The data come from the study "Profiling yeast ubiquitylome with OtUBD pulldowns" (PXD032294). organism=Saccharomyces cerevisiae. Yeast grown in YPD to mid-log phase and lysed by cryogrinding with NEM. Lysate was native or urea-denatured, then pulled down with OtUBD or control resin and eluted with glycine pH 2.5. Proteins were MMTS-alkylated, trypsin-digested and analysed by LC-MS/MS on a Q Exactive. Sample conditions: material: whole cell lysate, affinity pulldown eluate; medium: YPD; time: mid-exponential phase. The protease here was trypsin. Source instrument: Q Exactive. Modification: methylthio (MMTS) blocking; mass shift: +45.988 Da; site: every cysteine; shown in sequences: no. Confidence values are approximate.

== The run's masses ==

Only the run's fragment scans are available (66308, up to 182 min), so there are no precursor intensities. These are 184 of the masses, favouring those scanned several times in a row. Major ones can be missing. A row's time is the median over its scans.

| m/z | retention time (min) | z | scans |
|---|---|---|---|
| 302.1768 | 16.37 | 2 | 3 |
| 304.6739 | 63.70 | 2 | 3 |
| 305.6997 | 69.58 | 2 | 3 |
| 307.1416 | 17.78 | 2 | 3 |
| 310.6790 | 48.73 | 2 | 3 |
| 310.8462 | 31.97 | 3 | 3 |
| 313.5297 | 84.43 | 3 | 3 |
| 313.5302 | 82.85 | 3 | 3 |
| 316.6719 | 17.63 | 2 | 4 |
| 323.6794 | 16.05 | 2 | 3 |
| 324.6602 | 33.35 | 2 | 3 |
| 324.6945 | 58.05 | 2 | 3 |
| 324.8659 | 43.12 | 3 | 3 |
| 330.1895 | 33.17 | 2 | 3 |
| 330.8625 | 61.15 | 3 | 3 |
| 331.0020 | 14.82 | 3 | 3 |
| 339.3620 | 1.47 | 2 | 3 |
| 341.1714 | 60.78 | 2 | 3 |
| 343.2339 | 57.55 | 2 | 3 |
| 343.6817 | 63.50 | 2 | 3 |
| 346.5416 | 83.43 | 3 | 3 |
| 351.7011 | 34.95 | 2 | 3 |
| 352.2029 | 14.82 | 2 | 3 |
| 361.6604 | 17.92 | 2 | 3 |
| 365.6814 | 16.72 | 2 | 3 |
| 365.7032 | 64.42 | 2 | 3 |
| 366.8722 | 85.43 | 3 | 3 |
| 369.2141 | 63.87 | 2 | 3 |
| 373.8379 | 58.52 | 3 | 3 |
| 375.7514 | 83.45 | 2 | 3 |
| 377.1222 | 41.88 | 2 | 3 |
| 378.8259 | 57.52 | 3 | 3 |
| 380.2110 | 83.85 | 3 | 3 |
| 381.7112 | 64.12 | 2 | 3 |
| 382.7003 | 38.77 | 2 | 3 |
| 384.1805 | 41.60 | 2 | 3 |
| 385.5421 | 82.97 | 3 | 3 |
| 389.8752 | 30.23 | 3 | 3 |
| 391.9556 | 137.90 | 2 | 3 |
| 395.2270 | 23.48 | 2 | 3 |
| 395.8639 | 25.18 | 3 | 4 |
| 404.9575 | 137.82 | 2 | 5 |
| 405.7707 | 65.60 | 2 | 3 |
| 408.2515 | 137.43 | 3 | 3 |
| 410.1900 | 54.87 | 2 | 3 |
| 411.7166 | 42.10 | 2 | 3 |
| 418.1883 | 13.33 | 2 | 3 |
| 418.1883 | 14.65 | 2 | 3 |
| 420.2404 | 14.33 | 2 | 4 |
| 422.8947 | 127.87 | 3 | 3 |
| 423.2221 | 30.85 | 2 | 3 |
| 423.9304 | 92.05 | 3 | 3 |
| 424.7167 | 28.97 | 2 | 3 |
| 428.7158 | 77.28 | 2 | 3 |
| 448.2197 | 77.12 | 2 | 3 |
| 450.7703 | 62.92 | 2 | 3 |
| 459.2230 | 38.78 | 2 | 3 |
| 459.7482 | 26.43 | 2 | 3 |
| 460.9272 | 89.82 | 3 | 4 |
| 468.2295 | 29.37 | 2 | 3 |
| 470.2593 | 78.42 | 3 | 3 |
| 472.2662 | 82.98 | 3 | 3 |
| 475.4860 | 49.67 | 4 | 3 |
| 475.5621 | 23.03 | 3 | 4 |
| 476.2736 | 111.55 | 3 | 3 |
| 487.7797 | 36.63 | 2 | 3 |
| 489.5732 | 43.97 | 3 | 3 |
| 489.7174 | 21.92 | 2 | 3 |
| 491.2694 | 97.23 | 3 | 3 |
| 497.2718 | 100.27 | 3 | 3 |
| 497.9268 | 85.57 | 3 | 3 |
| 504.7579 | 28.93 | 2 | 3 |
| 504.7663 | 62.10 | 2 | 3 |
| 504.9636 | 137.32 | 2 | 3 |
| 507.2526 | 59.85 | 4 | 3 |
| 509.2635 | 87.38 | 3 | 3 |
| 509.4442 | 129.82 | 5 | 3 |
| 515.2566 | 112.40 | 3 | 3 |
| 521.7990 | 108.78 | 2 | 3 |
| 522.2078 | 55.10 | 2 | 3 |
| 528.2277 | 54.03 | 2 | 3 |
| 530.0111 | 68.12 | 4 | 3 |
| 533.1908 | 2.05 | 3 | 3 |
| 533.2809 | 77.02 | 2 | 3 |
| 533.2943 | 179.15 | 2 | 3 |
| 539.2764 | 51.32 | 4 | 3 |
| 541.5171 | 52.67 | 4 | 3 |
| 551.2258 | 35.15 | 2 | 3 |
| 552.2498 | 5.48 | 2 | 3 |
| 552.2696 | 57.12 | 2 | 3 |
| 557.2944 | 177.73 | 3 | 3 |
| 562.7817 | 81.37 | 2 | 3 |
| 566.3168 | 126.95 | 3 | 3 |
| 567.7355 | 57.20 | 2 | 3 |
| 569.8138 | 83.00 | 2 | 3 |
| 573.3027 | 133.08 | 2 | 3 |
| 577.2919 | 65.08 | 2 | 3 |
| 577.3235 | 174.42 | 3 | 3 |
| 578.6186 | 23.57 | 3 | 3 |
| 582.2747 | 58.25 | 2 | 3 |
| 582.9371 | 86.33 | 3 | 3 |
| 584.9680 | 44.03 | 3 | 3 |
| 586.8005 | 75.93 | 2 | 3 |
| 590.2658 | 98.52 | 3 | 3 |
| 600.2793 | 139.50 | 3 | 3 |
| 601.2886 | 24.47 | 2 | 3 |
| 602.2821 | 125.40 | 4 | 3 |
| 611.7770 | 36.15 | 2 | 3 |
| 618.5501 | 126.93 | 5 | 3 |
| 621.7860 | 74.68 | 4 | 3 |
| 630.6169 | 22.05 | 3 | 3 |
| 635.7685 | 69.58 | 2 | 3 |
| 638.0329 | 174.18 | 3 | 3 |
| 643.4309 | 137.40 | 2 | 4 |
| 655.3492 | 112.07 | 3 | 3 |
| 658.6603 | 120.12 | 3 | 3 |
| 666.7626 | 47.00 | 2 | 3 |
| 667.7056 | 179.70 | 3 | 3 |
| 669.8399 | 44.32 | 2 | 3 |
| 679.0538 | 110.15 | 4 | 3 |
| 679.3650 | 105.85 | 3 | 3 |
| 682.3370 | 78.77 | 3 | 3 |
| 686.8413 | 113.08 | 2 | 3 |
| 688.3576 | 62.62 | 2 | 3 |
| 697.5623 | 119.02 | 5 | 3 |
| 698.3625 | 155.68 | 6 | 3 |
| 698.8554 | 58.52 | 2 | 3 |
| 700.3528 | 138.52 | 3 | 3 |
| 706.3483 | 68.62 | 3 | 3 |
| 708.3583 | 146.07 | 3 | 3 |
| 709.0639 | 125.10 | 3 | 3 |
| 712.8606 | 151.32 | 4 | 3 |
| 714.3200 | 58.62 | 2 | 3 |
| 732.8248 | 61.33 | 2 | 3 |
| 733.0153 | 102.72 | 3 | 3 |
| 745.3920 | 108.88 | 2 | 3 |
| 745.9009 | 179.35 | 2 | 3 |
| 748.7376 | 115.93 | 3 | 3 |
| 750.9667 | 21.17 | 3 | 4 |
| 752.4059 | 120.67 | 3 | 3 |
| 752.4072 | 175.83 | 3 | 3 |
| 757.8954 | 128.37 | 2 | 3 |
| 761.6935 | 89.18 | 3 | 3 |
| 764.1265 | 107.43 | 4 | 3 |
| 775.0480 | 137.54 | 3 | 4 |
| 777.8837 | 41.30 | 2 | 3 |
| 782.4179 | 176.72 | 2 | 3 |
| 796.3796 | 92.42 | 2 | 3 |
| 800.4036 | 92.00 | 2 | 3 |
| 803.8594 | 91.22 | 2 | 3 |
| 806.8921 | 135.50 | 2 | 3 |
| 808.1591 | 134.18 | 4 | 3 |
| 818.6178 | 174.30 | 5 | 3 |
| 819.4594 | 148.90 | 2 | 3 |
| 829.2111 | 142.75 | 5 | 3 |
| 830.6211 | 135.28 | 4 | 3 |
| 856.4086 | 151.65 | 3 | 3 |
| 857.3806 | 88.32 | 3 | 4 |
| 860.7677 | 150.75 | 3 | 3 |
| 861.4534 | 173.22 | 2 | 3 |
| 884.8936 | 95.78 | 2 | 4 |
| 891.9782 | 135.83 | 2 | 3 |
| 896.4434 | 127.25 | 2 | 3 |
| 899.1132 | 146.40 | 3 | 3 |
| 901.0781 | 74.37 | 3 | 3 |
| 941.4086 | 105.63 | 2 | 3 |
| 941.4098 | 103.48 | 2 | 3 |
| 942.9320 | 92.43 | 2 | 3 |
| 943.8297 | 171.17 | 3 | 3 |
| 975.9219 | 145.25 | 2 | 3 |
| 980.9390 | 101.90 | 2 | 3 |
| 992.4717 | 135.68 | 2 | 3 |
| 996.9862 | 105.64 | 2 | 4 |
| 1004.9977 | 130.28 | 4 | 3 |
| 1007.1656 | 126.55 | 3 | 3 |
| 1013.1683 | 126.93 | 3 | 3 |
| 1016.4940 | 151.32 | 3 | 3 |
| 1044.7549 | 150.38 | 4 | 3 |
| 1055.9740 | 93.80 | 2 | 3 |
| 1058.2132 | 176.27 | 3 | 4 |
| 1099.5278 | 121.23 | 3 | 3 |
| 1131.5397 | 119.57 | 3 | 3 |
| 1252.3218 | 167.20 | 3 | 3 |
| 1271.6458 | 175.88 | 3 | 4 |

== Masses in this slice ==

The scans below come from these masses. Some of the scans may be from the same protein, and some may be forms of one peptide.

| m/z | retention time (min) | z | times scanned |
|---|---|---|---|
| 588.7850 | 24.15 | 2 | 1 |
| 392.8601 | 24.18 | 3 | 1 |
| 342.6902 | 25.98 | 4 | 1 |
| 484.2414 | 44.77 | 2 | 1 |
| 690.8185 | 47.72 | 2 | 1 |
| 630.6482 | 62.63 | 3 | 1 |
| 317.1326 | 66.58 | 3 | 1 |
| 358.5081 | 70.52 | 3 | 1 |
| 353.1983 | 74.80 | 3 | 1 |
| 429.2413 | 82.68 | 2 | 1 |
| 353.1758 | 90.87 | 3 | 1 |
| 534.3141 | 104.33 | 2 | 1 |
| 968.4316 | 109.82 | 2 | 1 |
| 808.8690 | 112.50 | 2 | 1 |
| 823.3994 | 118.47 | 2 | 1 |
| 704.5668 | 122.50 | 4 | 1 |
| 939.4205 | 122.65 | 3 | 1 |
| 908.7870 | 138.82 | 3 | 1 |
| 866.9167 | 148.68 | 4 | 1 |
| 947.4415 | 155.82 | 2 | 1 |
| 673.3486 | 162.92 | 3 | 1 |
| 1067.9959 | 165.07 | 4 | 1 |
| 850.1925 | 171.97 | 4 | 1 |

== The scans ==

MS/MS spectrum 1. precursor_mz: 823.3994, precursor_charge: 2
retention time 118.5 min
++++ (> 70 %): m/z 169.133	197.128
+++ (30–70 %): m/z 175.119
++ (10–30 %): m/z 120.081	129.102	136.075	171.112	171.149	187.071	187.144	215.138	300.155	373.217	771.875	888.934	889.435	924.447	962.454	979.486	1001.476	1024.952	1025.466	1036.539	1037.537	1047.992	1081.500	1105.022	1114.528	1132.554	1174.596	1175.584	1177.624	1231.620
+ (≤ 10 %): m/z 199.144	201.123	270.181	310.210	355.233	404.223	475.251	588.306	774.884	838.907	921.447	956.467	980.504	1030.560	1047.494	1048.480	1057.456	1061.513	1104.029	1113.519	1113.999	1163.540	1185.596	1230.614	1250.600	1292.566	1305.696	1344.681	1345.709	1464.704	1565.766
Peak annotations: no assignments
Potential peptides: no confident match

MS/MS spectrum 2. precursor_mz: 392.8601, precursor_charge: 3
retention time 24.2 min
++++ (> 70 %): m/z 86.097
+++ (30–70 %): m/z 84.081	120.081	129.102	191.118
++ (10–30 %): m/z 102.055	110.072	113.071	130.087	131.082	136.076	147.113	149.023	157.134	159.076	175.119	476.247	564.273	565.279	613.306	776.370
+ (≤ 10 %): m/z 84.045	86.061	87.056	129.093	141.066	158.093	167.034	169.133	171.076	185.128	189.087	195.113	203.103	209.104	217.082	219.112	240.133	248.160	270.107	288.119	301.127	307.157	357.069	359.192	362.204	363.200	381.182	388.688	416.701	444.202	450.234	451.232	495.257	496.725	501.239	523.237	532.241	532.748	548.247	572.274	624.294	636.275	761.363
Peak annotations:
Imm-L/I 86.097
y1-H2O 129.102
Imm-K-NH3 84.081
Imm-H 110.072
Imm-Y 136.076
y1 147.113
a2 157.134
y1-NH3 130.087
y5 613.306
y4 476.247
Imm-E 102.055
y6 776.370
y6(2+) 388.688
Imm-N 87.056
y8(2+) 496.725
Imm-E-H2O 84.045
y7-H2O(2+) 444.202
y5(2+) 307.157
y3 362.204
b2 185.128
internal ASE-H2O 270.107
y9-H2O(2+) 523.237
y9(2+) 532.241
internal ASE 288.119
y2 248.160
Potential peptides:
  IASEYHNNTK | 0.99

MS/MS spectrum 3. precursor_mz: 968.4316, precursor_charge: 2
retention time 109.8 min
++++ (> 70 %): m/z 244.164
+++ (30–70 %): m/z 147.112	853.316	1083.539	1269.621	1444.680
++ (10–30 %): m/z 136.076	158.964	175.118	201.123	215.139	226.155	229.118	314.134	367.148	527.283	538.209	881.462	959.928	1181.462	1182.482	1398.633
Peak annotations:
y8 853.316
y1 147.112
b10 1083.539
b12 1269.621
b2 229.118
y11 1181.462
parent-NH3(2+) 959.928
y5 538.209
y3 367.148
a2 201.123
b13 1398.633
b5 527.283
Potential peptides:
  DLLNALDRGDGEEGNCAK | 0.90

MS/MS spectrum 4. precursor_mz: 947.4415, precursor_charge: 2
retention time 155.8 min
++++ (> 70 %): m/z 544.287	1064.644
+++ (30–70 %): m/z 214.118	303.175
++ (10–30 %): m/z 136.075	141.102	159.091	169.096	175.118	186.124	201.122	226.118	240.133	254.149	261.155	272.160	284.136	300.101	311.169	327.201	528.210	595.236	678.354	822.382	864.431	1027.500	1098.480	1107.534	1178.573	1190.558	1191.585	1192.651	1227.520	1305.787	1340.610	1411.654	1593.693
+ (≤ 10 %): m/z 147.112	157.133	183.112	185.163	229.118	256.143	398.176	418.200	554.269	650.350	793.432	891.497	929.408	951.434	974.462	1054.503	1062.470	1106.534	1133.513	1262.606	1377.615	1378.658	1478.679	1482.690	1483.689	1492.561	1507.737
Peak annotations:
y4 544.287
internal AAA 214.118
y9 1227.520
internal PAAA 311.169
Imm-W 159.091
y8 1098.480
internal PAA 240.133
internal AAAI 327.201
y11 1411.654
y10 1340.610
y2 261.155
internal GPA 226.118
y6 822.382
Imm-Y 136.075
y12 13C 1483.689
y7 951.434
b6 554.269
b10-H2O 1054.503
y12 1482.690
y1 147.112
Potential peptides:
  WGPAAAIEFEYDPWNK | 0.99

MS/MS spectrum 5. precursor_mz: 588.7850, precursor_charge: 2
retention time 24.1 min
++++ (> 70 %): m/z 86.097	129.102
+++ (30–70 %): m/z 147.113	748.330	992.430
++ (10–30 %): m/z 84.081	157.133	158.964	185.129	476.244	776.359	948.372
The same neutral mass as scan 2, in a different charge state and at about the same time. Recurring here: scan 2's b2, y1, y4 and y6.
Peak annotations:
Imm-L/I 86.097
y1-H2O 129.102
y1 147.113
y8 992.430
a2 157.133
y6 776.359
Imm-K-NH3 84.081
b2 185.129
y4 476.244
Potential peptides:
  IASEYHNNTK | 0.90

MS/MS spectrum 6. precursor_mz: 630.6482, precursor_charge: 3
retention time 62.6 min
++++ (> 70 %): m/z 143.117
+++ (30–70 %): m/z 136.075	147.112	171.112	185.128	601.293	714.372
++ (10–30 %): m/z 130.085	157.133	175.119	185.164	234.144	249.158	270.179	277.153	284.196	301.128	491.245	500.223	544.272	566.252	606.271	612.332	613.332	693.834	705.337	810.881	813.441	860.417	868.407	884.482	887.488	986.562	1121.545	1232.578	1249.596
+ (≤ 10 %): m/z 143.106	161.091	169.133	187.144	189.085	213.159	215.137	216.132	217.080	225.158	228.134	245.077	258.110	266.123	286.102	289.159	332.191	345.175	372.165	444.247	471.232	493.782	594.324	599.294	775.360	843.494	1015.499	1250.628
Peak annotations: no assignments
Potential peptides: none found

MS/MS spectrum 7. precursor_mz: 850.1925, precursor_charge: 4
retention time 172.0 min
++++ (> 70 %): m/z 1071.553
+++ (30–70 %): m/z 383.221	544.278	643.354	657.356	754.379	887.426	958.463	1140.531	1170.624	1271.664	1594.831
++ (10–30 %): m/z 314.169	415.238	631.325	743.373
Peak annotations:
y9 1071.553
b5 544.278
y8 958.463
b6 657.356
y7 887.426
y10 1170.624
y3 383.221
y11 1271.664
b4 415.238
internal IAE 314.169
Potential peptides:
  VMIAEIPTLAIDSVEVETNTTVLADEFIAHR | 0.90

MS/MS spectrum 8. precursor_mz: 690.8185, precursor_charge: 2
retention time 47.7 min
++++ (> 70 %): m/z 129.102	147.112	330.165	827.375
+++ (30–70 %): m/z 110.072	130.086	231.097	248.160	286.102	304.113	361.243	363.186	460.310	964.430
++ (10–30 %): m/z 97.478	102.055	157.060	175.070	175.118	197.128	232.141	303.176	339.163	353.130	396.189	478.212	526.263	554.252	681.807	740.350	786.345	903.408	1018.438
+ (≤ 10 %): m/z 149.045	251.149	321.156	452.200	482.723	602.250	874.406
Peak annotations:
y7 827.375
internal SEL 330.165
y1-H2O 129.102
y1 147.112
b3-H2O 286.102
y8 964.430
Imm-H 110.072
b3 304.113
y3 363.186
y1-NH3 130.086
y4 478.212
b5 554.252
y6 740.350
a5 526.263
b9 1018.438
b2-H2O 157.060
b2 175.070
Imm-E 102.055
b8 903.408
b7-H2O 786.345
parent-H2O(2+) 681.807
y8(2+) 482.723
internal LH 251.149
Potential peptides:
  SSELHSYVDSEK | 0.99

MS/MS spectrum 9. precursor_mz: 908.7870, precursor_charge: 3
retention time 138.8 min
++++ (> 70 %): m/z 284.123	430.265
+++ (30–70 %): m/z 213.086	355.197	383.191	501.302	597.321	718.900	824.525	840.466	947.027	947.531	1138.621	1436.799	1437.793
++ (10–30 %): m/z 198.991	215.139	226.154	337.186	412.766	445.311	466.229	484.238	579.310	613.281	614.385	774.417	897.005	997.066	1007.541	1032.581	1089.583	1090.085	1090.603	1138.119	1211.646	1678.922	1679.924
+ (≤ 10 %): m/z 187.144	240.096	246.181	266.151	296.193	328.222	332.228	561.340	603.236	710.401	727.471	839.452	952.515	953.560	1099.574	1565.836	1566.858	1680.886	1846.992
Peak annotations: no assignments
Potential peptides: unidentified

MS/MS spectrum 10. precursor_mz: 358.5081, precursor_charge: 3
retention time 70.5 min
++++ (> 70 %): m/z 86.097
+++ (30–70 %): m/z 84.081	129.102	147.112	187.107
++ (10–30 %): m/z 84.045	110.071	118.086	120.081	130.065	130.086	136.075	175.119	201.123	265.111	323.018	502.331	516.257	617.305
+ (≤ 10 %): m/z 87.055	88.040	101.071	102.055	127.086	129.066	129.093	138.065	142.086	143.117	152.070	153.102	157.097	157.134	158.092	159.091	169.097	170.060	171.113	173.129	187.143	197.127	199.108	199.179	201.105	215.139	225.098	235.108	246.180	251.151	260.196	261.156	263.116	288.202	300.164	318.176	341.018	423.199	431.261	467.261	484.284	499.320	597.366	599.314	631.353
Peak annotations:
Imm-L/I 86.097
y1-H2O 129.102
Imm-K-NH3 84.081
y1 147.112
Imm-H 110.071
y1-NH3 130.086
a2 201.123
Imm-E-H2O 84.045
a1 88.040
Imm-W 159.091
y6(2+) 423.199
Imm-E 102.055
y2 246.180
Potential peptides:
  DLHEWM[Oxidation]VK | 0.85

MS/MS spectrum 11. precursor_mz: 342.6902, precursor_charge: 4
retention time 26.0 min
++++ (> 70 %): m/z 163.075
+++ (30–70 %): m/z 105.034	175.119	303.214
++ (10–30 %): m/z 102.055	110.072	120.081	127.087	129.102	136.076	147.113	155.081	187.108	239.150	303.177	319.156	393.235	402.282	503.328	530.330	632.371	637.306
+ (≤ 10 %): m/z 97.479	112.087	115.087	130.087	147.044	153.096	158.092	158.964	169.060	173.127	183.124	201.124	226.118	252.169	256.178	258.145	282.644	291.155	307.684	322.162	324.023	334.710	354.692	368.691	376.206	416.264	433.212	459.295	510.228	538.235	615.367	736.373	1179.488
Peak annotations:
y2 303.214
y1 175.119
Imm-H 110.072
Imm-E 102.055
b5(2+) 319.156
b5 637.306
y3 402.282
y4 503.328
y5 632.371
b2-NH3 239.150
b2-NH3(2+) 120.081
b3 393.235
b2 256.178
y5-H2O(2+) 307.684
b7(2+) 433.212
y4(2+) 252.169
Imm-R-NH3 112.087
y1-NH3 158.092
internal TV-CO 173.127
internal RHED 538.235
b6(2+) 368.691
b6 736.373
internal TV 201.124
b3-NH3 376.206
Potential peptides:
  VRHEDVETVKR | 0.99

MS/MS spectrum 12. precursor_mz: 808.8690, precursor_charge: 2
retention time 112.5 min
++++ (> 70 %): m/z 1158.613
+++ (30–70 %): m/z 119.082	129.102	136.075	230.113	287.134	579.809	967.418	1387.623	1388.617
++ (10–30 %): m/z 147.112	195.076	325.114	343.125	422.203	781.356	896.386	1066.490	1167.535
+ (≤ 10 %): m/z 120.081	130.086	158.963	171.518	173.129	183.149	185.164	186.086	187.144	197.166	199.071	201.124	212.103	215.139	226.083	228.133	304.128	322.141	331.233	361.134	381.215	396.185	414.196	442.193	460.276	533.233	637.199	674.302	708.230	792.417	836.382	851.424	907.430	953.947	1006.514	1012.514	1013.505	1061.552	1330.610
Peak annotations:
b2 230.113
Imm-Y 136.075
y9 967.418
b3 287.134
y13 13C 1388.617
y13 1387.623
y1-H2O 129.102
y11 1167.535
y10 1066.490
y8 896.386
y1 147.112
y7 781.356
y12 1330.610
b2-H2O 212.103
y4 460.276
internal GYT 322.141
b8 836.382
internal GYT-H2O 304.128
y1-NH3 130.086
y3 331.233
b5-H2O 533.233
Potential peptides:
  TQGYTVADCTAEAIK | 0.99

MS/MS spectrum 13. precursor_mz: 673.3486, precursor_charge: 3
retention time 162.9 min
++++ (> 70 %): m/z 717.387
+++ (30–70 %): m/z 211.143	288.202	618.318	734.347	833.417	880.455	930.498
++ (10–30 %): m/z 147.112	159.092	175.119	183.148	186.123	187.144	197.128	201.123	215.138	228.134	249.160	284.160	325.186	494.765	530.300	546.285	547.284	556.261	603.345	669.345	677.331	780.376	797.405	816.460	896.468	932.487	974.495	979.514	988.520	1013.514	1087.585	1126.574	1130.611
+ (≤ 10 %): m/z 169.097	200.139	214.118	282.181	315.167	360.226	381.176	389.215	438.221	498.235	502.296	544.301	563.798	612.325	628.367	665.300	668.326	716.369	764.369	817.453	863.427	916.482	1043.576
Peak annotations:
y6 717.387
y7 880.455
a2 215.138
y1 175.119
Imm-W 159.092
y8 979.514
y5 603.345
internal PAL 282.181
y4 502.296
y7-NH3 863.427
internal PDPA 381.176
y3 389.215
Potential peptides:
  ELDWPDPALVYNTIVDR isolated at M+2 | 0.90

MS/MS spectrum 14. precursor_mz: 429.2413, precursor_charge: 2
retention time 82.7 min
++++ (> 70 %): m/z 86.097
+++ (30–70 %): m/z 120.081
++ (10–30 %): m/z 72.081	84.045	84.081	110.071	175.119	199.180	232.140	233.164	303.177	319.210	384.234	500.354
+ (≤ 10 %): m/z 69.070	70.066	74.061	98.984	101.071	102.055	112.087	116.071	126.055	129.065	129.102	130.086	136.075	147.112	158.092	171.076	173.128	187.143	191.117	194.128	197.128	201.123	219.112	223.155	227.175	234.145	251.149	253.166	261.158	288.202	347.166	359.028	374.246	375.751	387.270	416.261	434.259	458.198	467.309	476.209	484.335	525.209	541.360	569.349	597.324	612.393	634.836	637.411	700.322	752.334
Peak annotations:
Imm-L/I 86.097
Imm-F 120.081
Imm-K-NH3 84.081
a2 233.164
y5 597.324
y1-H2O 129.102
y2 234.145
Imm-Y 136.075
y1 147.112
y4 434.259
b2 261.158
y1-NH3 130.086
Potential peptides:
  FIYSLSK | 0.95

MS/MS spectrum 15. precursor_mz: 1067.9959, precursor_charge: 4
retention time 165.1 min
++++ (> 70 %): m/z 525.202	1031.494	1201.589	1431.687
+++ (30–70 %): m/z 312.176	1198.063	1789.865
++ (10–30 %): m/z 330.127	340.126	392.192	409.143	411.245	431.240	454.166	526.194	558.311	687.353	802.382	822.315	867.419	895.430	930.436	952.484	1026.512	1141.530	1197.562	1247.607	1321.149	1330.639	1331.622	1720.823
Peak annotations:
y10 1201.589
y8 1031.494
b5-H2O 525.202
y12 1431.687
y16 1789.865
y2 312.176
y16(2+) 895.430
y11 1330.639
b4-H2O 454.166
y6 802.382
b5-NH3 526.194
y7 930.436
y4 558.311
y3 411.245
y5 687.353
b3-H2O 340.126
internal AEE 330.127
Potential peptides:
  ENNNAEFNAYHTLTAEEAAEFIGTSLTEGLTQDEFVHR | 0.90

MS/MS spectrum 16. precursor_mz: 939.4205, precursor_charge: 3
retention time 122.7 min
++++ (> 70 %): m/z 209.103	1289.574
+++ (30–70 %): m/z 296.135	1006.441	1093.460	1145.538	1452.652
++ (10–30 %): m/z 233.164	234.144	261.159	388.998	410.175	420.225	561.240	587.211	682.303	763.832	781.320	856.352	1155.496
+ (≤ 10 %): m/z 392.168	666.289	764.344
Peak annotations:
y11 1289.574
b2 209.103
y9 1093.460
y8 1006.441
y12 1452.652
b3 296.135
b12(2+) 682.303
b10(2+) 561.240
y3 420.225
y6 781.320
b13(2+) 763.832
b4 410.175
internal PQDMD 587.211
b8 856.352
y2 234.144
y5 666.289
b4-H2O 392.168
Potential peptides:
  AHSNPFSDHQLEYPVSPQDMDWSK isolated at M+1 | 0.99

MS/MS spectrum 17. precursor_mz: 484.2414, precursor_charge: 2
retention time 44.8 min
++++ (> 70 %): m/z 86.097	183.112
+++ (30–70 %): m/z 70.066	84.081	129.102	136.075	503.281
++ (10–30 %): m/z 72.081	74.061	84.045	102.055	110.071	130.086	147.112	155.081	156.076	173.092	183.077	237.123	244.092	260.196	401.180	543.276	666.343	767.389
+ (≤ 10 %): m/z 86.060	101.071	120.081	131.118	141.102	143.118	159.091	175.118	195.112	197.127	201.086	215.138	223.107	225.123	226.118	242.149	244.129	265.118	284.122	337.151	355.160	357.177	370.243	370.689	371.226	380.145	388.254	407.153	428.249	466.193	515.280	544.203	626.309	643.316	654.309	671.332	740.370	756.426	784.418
Peak annotations:
Imm-L/I 86.097
Imm-K-NH3 84.081
y1-H2O 129.102
y4 503.281
Imm-Y 136.075
y5 666.343
Imm-T 74.061
y1 147.112
a2 173.092
Imm-E-H2O 84.045
y6 767.389
a1 102.055
y1-NH3 130.086
y2 260.196
b2-H2O 183.077
internal YDQ 407.153
Imm-Q 101.071
y3-NH3 371.226
y3 388.254
b3-H2O 284.122
b2 201.086
internal DQI 357.177
y3-H2O 370.243
internal TYD 380.145
Potential peptides:
  EATYDQIK | 0.99

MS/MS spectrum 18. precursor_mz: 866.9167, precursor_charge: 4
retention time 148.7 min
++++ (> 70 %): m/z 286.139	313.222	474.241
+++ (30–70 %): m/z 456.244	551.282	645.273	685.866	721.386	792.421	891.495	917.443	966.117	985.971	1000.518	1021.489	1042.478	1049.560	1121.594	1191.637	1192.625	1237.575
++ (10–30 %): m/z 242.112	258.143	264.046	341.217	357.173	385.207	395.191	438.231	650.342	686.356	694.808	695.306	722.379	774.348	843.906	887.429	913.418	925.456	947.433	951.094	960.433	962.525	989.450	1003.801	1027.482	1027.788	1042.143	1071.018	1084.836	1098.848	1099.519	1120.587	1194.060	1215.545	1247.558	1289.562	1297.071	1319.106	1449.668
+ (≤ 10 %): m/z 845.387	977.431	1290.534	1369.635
Peak annotations: no assignments
Potential peptides: no reliable match

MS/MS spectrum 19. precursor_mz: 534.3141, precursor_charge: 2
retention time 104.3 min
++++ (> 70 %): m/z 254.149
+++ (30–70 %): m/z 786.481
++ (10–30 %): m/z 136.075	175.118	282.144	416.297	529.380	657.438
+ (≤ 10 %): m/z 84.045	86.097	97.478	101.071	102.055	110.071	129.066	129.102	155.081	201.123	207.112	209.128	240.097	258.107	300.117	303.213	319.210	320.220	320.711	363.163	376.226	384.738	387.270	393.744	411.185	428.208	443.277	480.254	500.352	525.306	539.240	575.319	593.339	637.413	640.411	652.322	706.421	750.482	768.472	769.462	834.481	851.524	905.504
Peak annotations:
y1 175.118
y4 529.380
y3 416.297
Imm-L/I 86.097
Imm-Q 101.071
b2 240.097
b5 539.240
a1 84.045
parent-H2O(2+) 525.306
b6 652.322
Potential peptides:
  [Gln->pyro-Glu]-QQLDALKLR | 0.65

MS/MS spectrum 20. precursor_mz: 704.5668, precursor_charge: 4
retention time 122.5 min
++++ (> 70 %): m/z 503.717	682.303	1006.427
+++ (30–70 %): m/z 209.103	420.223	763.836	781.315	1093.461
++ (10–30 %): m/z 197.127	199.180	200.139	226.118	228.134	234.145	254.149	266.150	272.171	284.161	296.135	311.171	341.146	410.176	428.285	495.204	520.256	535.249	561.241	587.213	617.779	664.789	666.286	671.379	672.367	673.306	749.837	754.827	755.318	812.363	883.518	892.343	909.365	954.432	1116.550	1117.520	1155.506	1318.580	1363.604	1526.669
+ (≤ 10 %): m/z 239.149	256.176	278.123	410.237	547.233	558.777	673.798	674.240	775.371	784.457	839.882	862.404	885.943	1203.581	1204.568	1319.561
Peak annotations:
b12(2+) 682.303
y8 1006.427
y8(2+) 503.717
b13(2+) 763.836
b2 209.103
y9 1093.461
y6 781.315
y3 420.223
internal PVS 284.161
y5 666.286
b11(2+) 617.779
y7 909.365
b10(2+) 561.241
y2 234.145
y7-NH3 892.343
internal PV 197.127
internal PQ 226.118
internal PQD 341.146
internal PQDMD 587.213
b12 1363.604
b13 1526.669
b4 410.176
y4 535.249
b13-H2O(2+) 754.827
b14(2+) 812.363
y8-NH3(2+) 495.204
b12-H2O(2+) 673.306
b13-NH3(2+) 755.318
internal PVS-H2O 266.150
b3 296.135
b12-NH3(2+) 673.798
y9(2+) 547.233
b3-H2O 278.123
Potential peptides:
  AHSNPFSDHQLEYPVSPQDMDWSK | 0.99

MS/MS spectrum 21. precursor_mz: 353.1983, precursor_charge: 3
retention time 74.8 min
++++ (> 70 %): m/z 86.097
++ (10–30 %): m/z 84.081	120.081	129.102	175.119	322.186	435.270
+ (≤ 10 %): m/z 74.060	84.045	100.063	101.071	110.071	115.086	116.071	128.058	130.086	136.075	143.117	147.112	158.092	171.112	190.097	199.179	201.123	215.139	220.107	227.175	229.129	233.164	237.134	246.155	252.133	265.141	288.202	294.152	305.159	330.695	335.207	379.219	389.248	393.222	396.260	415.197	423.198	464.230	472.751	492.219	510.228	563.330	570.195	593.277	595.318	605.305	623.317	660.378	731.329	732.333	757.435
Peak annotations:
Imm-L/I 86.097
y2 322.186
y3 435.270
y1 175.119
Imm-F 120.081
b2 237.134
internal LI-CO 199.179
Imm-H 110.071
b5-H2O 492.219
b5 510.228
y1-NH3 158.092
y2-NH3 305.159
b6 623.317
b6-H2O 605.305
b3 294.152
Imm-E-H2O 84.045
b4 423.198
a6 595.318
internal SL 201.123
internal LI 227.175
Potential peptides:
  VHGESLIFR | 0.99
Probable co-eluting peptide: AVKPPGLFAR (3+, m/z 352.55): b2 171.112, y2 246.155, y3 393.222, b4 396.260, y5 563.330, y6 660.378, y7 757.435

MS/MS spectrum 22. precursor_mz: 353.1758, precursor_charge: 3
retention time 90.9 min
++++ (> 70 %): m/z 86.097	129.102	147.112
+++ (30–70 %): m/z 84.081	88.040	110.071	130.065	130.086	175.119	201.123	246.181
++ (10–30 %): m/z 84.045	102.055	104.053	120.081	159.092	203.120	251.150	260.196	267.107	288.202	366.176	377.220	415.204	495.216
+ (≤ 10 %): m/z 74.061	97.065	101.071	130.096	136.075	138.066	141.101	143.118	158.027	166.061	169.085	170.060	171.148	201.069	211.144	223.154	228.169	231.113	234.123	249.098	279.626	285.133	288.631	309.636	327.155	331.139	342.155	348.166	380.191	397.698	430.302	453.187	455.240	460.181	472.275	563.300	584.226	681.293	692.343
Against scan 10, the neutral mass is about 16.00 Da lighter. Recurring here: scan 10's y1 and y2. Moved by the same mass, divided by the ion's charge: scan 10's y6(2+) to 415.204.
Peak annotations:
Imm-L/I 86.097
y1 147.112
y1-H2O 129.102
Imm-K-NH3 84.081
y1-NH3 130.086
a1 88.040
y2 246.181
a2 201.123
Imm-H 110.071
Imm-M 104.053
y3 377.220
internal LH 251.150
Imm-W 159.092
Imm-E-H2O 84.045
b4 495.216
y6(2+) 415.204
internal HE 267.107
Imm-E 102.055
b3 366.176
y5 692.343
y2-H2O 228.169
internal LHE 380.191
internal HEWM 584.226
b3-H2O 348.166
y4 563.300
internal LH-CO 223.154
y1(2+) 74.061
b5 681.293
internal HEW 453.187
internal HE-H2O 249.098
Potential peptides:
  DLHEWMVK | 0.99

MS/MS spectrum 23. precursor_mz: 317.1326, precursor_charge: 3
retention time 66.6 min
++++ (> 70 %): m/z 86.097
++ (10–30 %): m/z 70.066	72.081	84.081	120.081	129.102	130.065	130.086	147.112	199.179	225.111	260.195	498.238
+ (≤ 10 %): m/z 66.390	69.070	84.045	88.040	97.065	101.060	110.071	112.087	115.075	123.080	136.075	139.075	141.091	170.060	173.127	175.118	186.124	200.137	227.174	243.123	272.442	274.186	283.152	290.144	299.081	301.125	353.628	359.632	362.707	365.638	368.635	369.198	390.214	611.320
Peak annotations: no assignments
Potential peptides: none found

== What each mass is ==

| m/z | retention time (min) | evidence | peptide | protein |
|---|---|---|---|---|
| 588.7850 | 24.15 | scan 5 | IASEYHNNTK | REP1 |
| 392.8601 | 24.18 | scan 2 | IASEYHNNTK | REP1 |
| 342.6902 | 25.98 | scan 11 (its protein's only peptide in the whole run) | VRHEDVETVKR | RPC53 (rests on one peptide) |
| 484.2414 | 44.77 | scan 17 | EATYDQIK | TDH1 |
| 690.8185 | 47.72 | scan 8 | SSELHSYVDSEK | ERG7 |
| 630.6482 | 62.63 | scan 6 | unknown | - |
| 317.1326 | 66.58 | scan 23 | unknown | - |
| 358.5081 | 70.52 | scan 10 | DLHEWM[Oxidation]VK | TRM8 |
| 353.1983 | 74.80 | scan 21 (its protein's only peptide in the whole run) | VHGESLIFR | BCH2 (rests on one peptide) |
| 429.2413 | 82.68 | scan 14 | FIYSLSK | ERG7 |
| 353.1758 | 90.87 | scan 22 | DLHEWMVK | TRM8 |
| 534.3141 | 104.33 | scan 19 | [Gln->pyro-Glu]-QQLDALKLR (uncertain) | TLG1, if the peptide is right |
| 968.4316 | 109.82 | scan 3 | DLLNALDRGDGEEGNCAK | ATO3 |
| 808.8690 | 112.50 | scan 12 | TQGYTVADCTAEAIK | ERG7 |
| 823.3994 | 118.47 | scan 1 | unknown | - |
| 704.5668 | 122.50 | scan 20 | AHSNPFSDHQLEYPVSPQDMDWSK | TRM8 |
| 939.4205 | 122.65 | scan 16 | AHSNPFSDHQLEYPVSPQDMDWSK isolated at M+1 | TRM8 |
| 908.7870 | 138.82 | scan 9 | unknown | - |
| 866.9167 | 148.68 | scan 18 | unknown | - |
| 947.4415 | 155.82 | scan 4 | WGPAAAIEFEYDPWNK | RPB3 |
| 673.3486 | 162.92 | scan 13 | ELDWPDPALVYNTIVDR isolated at M+2 | REP1 |
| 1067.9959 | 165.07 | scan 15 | ENNNAEFNAYHTLTAEEAAEFIGTSLTEGLTQDEFVHR | ENA1 |
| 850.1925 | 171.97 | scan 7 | VMIAEIPTLAIDSVEVETNTTVLADEFIAHR | RPB3 |

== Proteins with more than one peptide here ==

- Scans 2, 5 and 13: 2 peptides of Partitioning protein REP1 (REP1, P03871). These scans cover residues 69-85 and 160-169 of its 373 residues.
- Scans 4 and 7: 2 peptides of DNA-directed RNA polymerase II subunit RPB3 (RPB3, P16370). These scans cover residues 36-66 and 170-185 of its 318 residues.
- Scans 8, 12 and 14: 3 peptides of Lanosterol synthase ERG7 (ERG7, P38604). These scans cover residues 313-319, 449-463 and 638-649 of its 731 residues.
- Scans 10, 16, 20 and 22: 2 peptides of tRNA (guanine-N(7)-)-methyltransferase (TRM8, Q12009). These scans cover residues 57-80 and 223-230 of its 286 residues.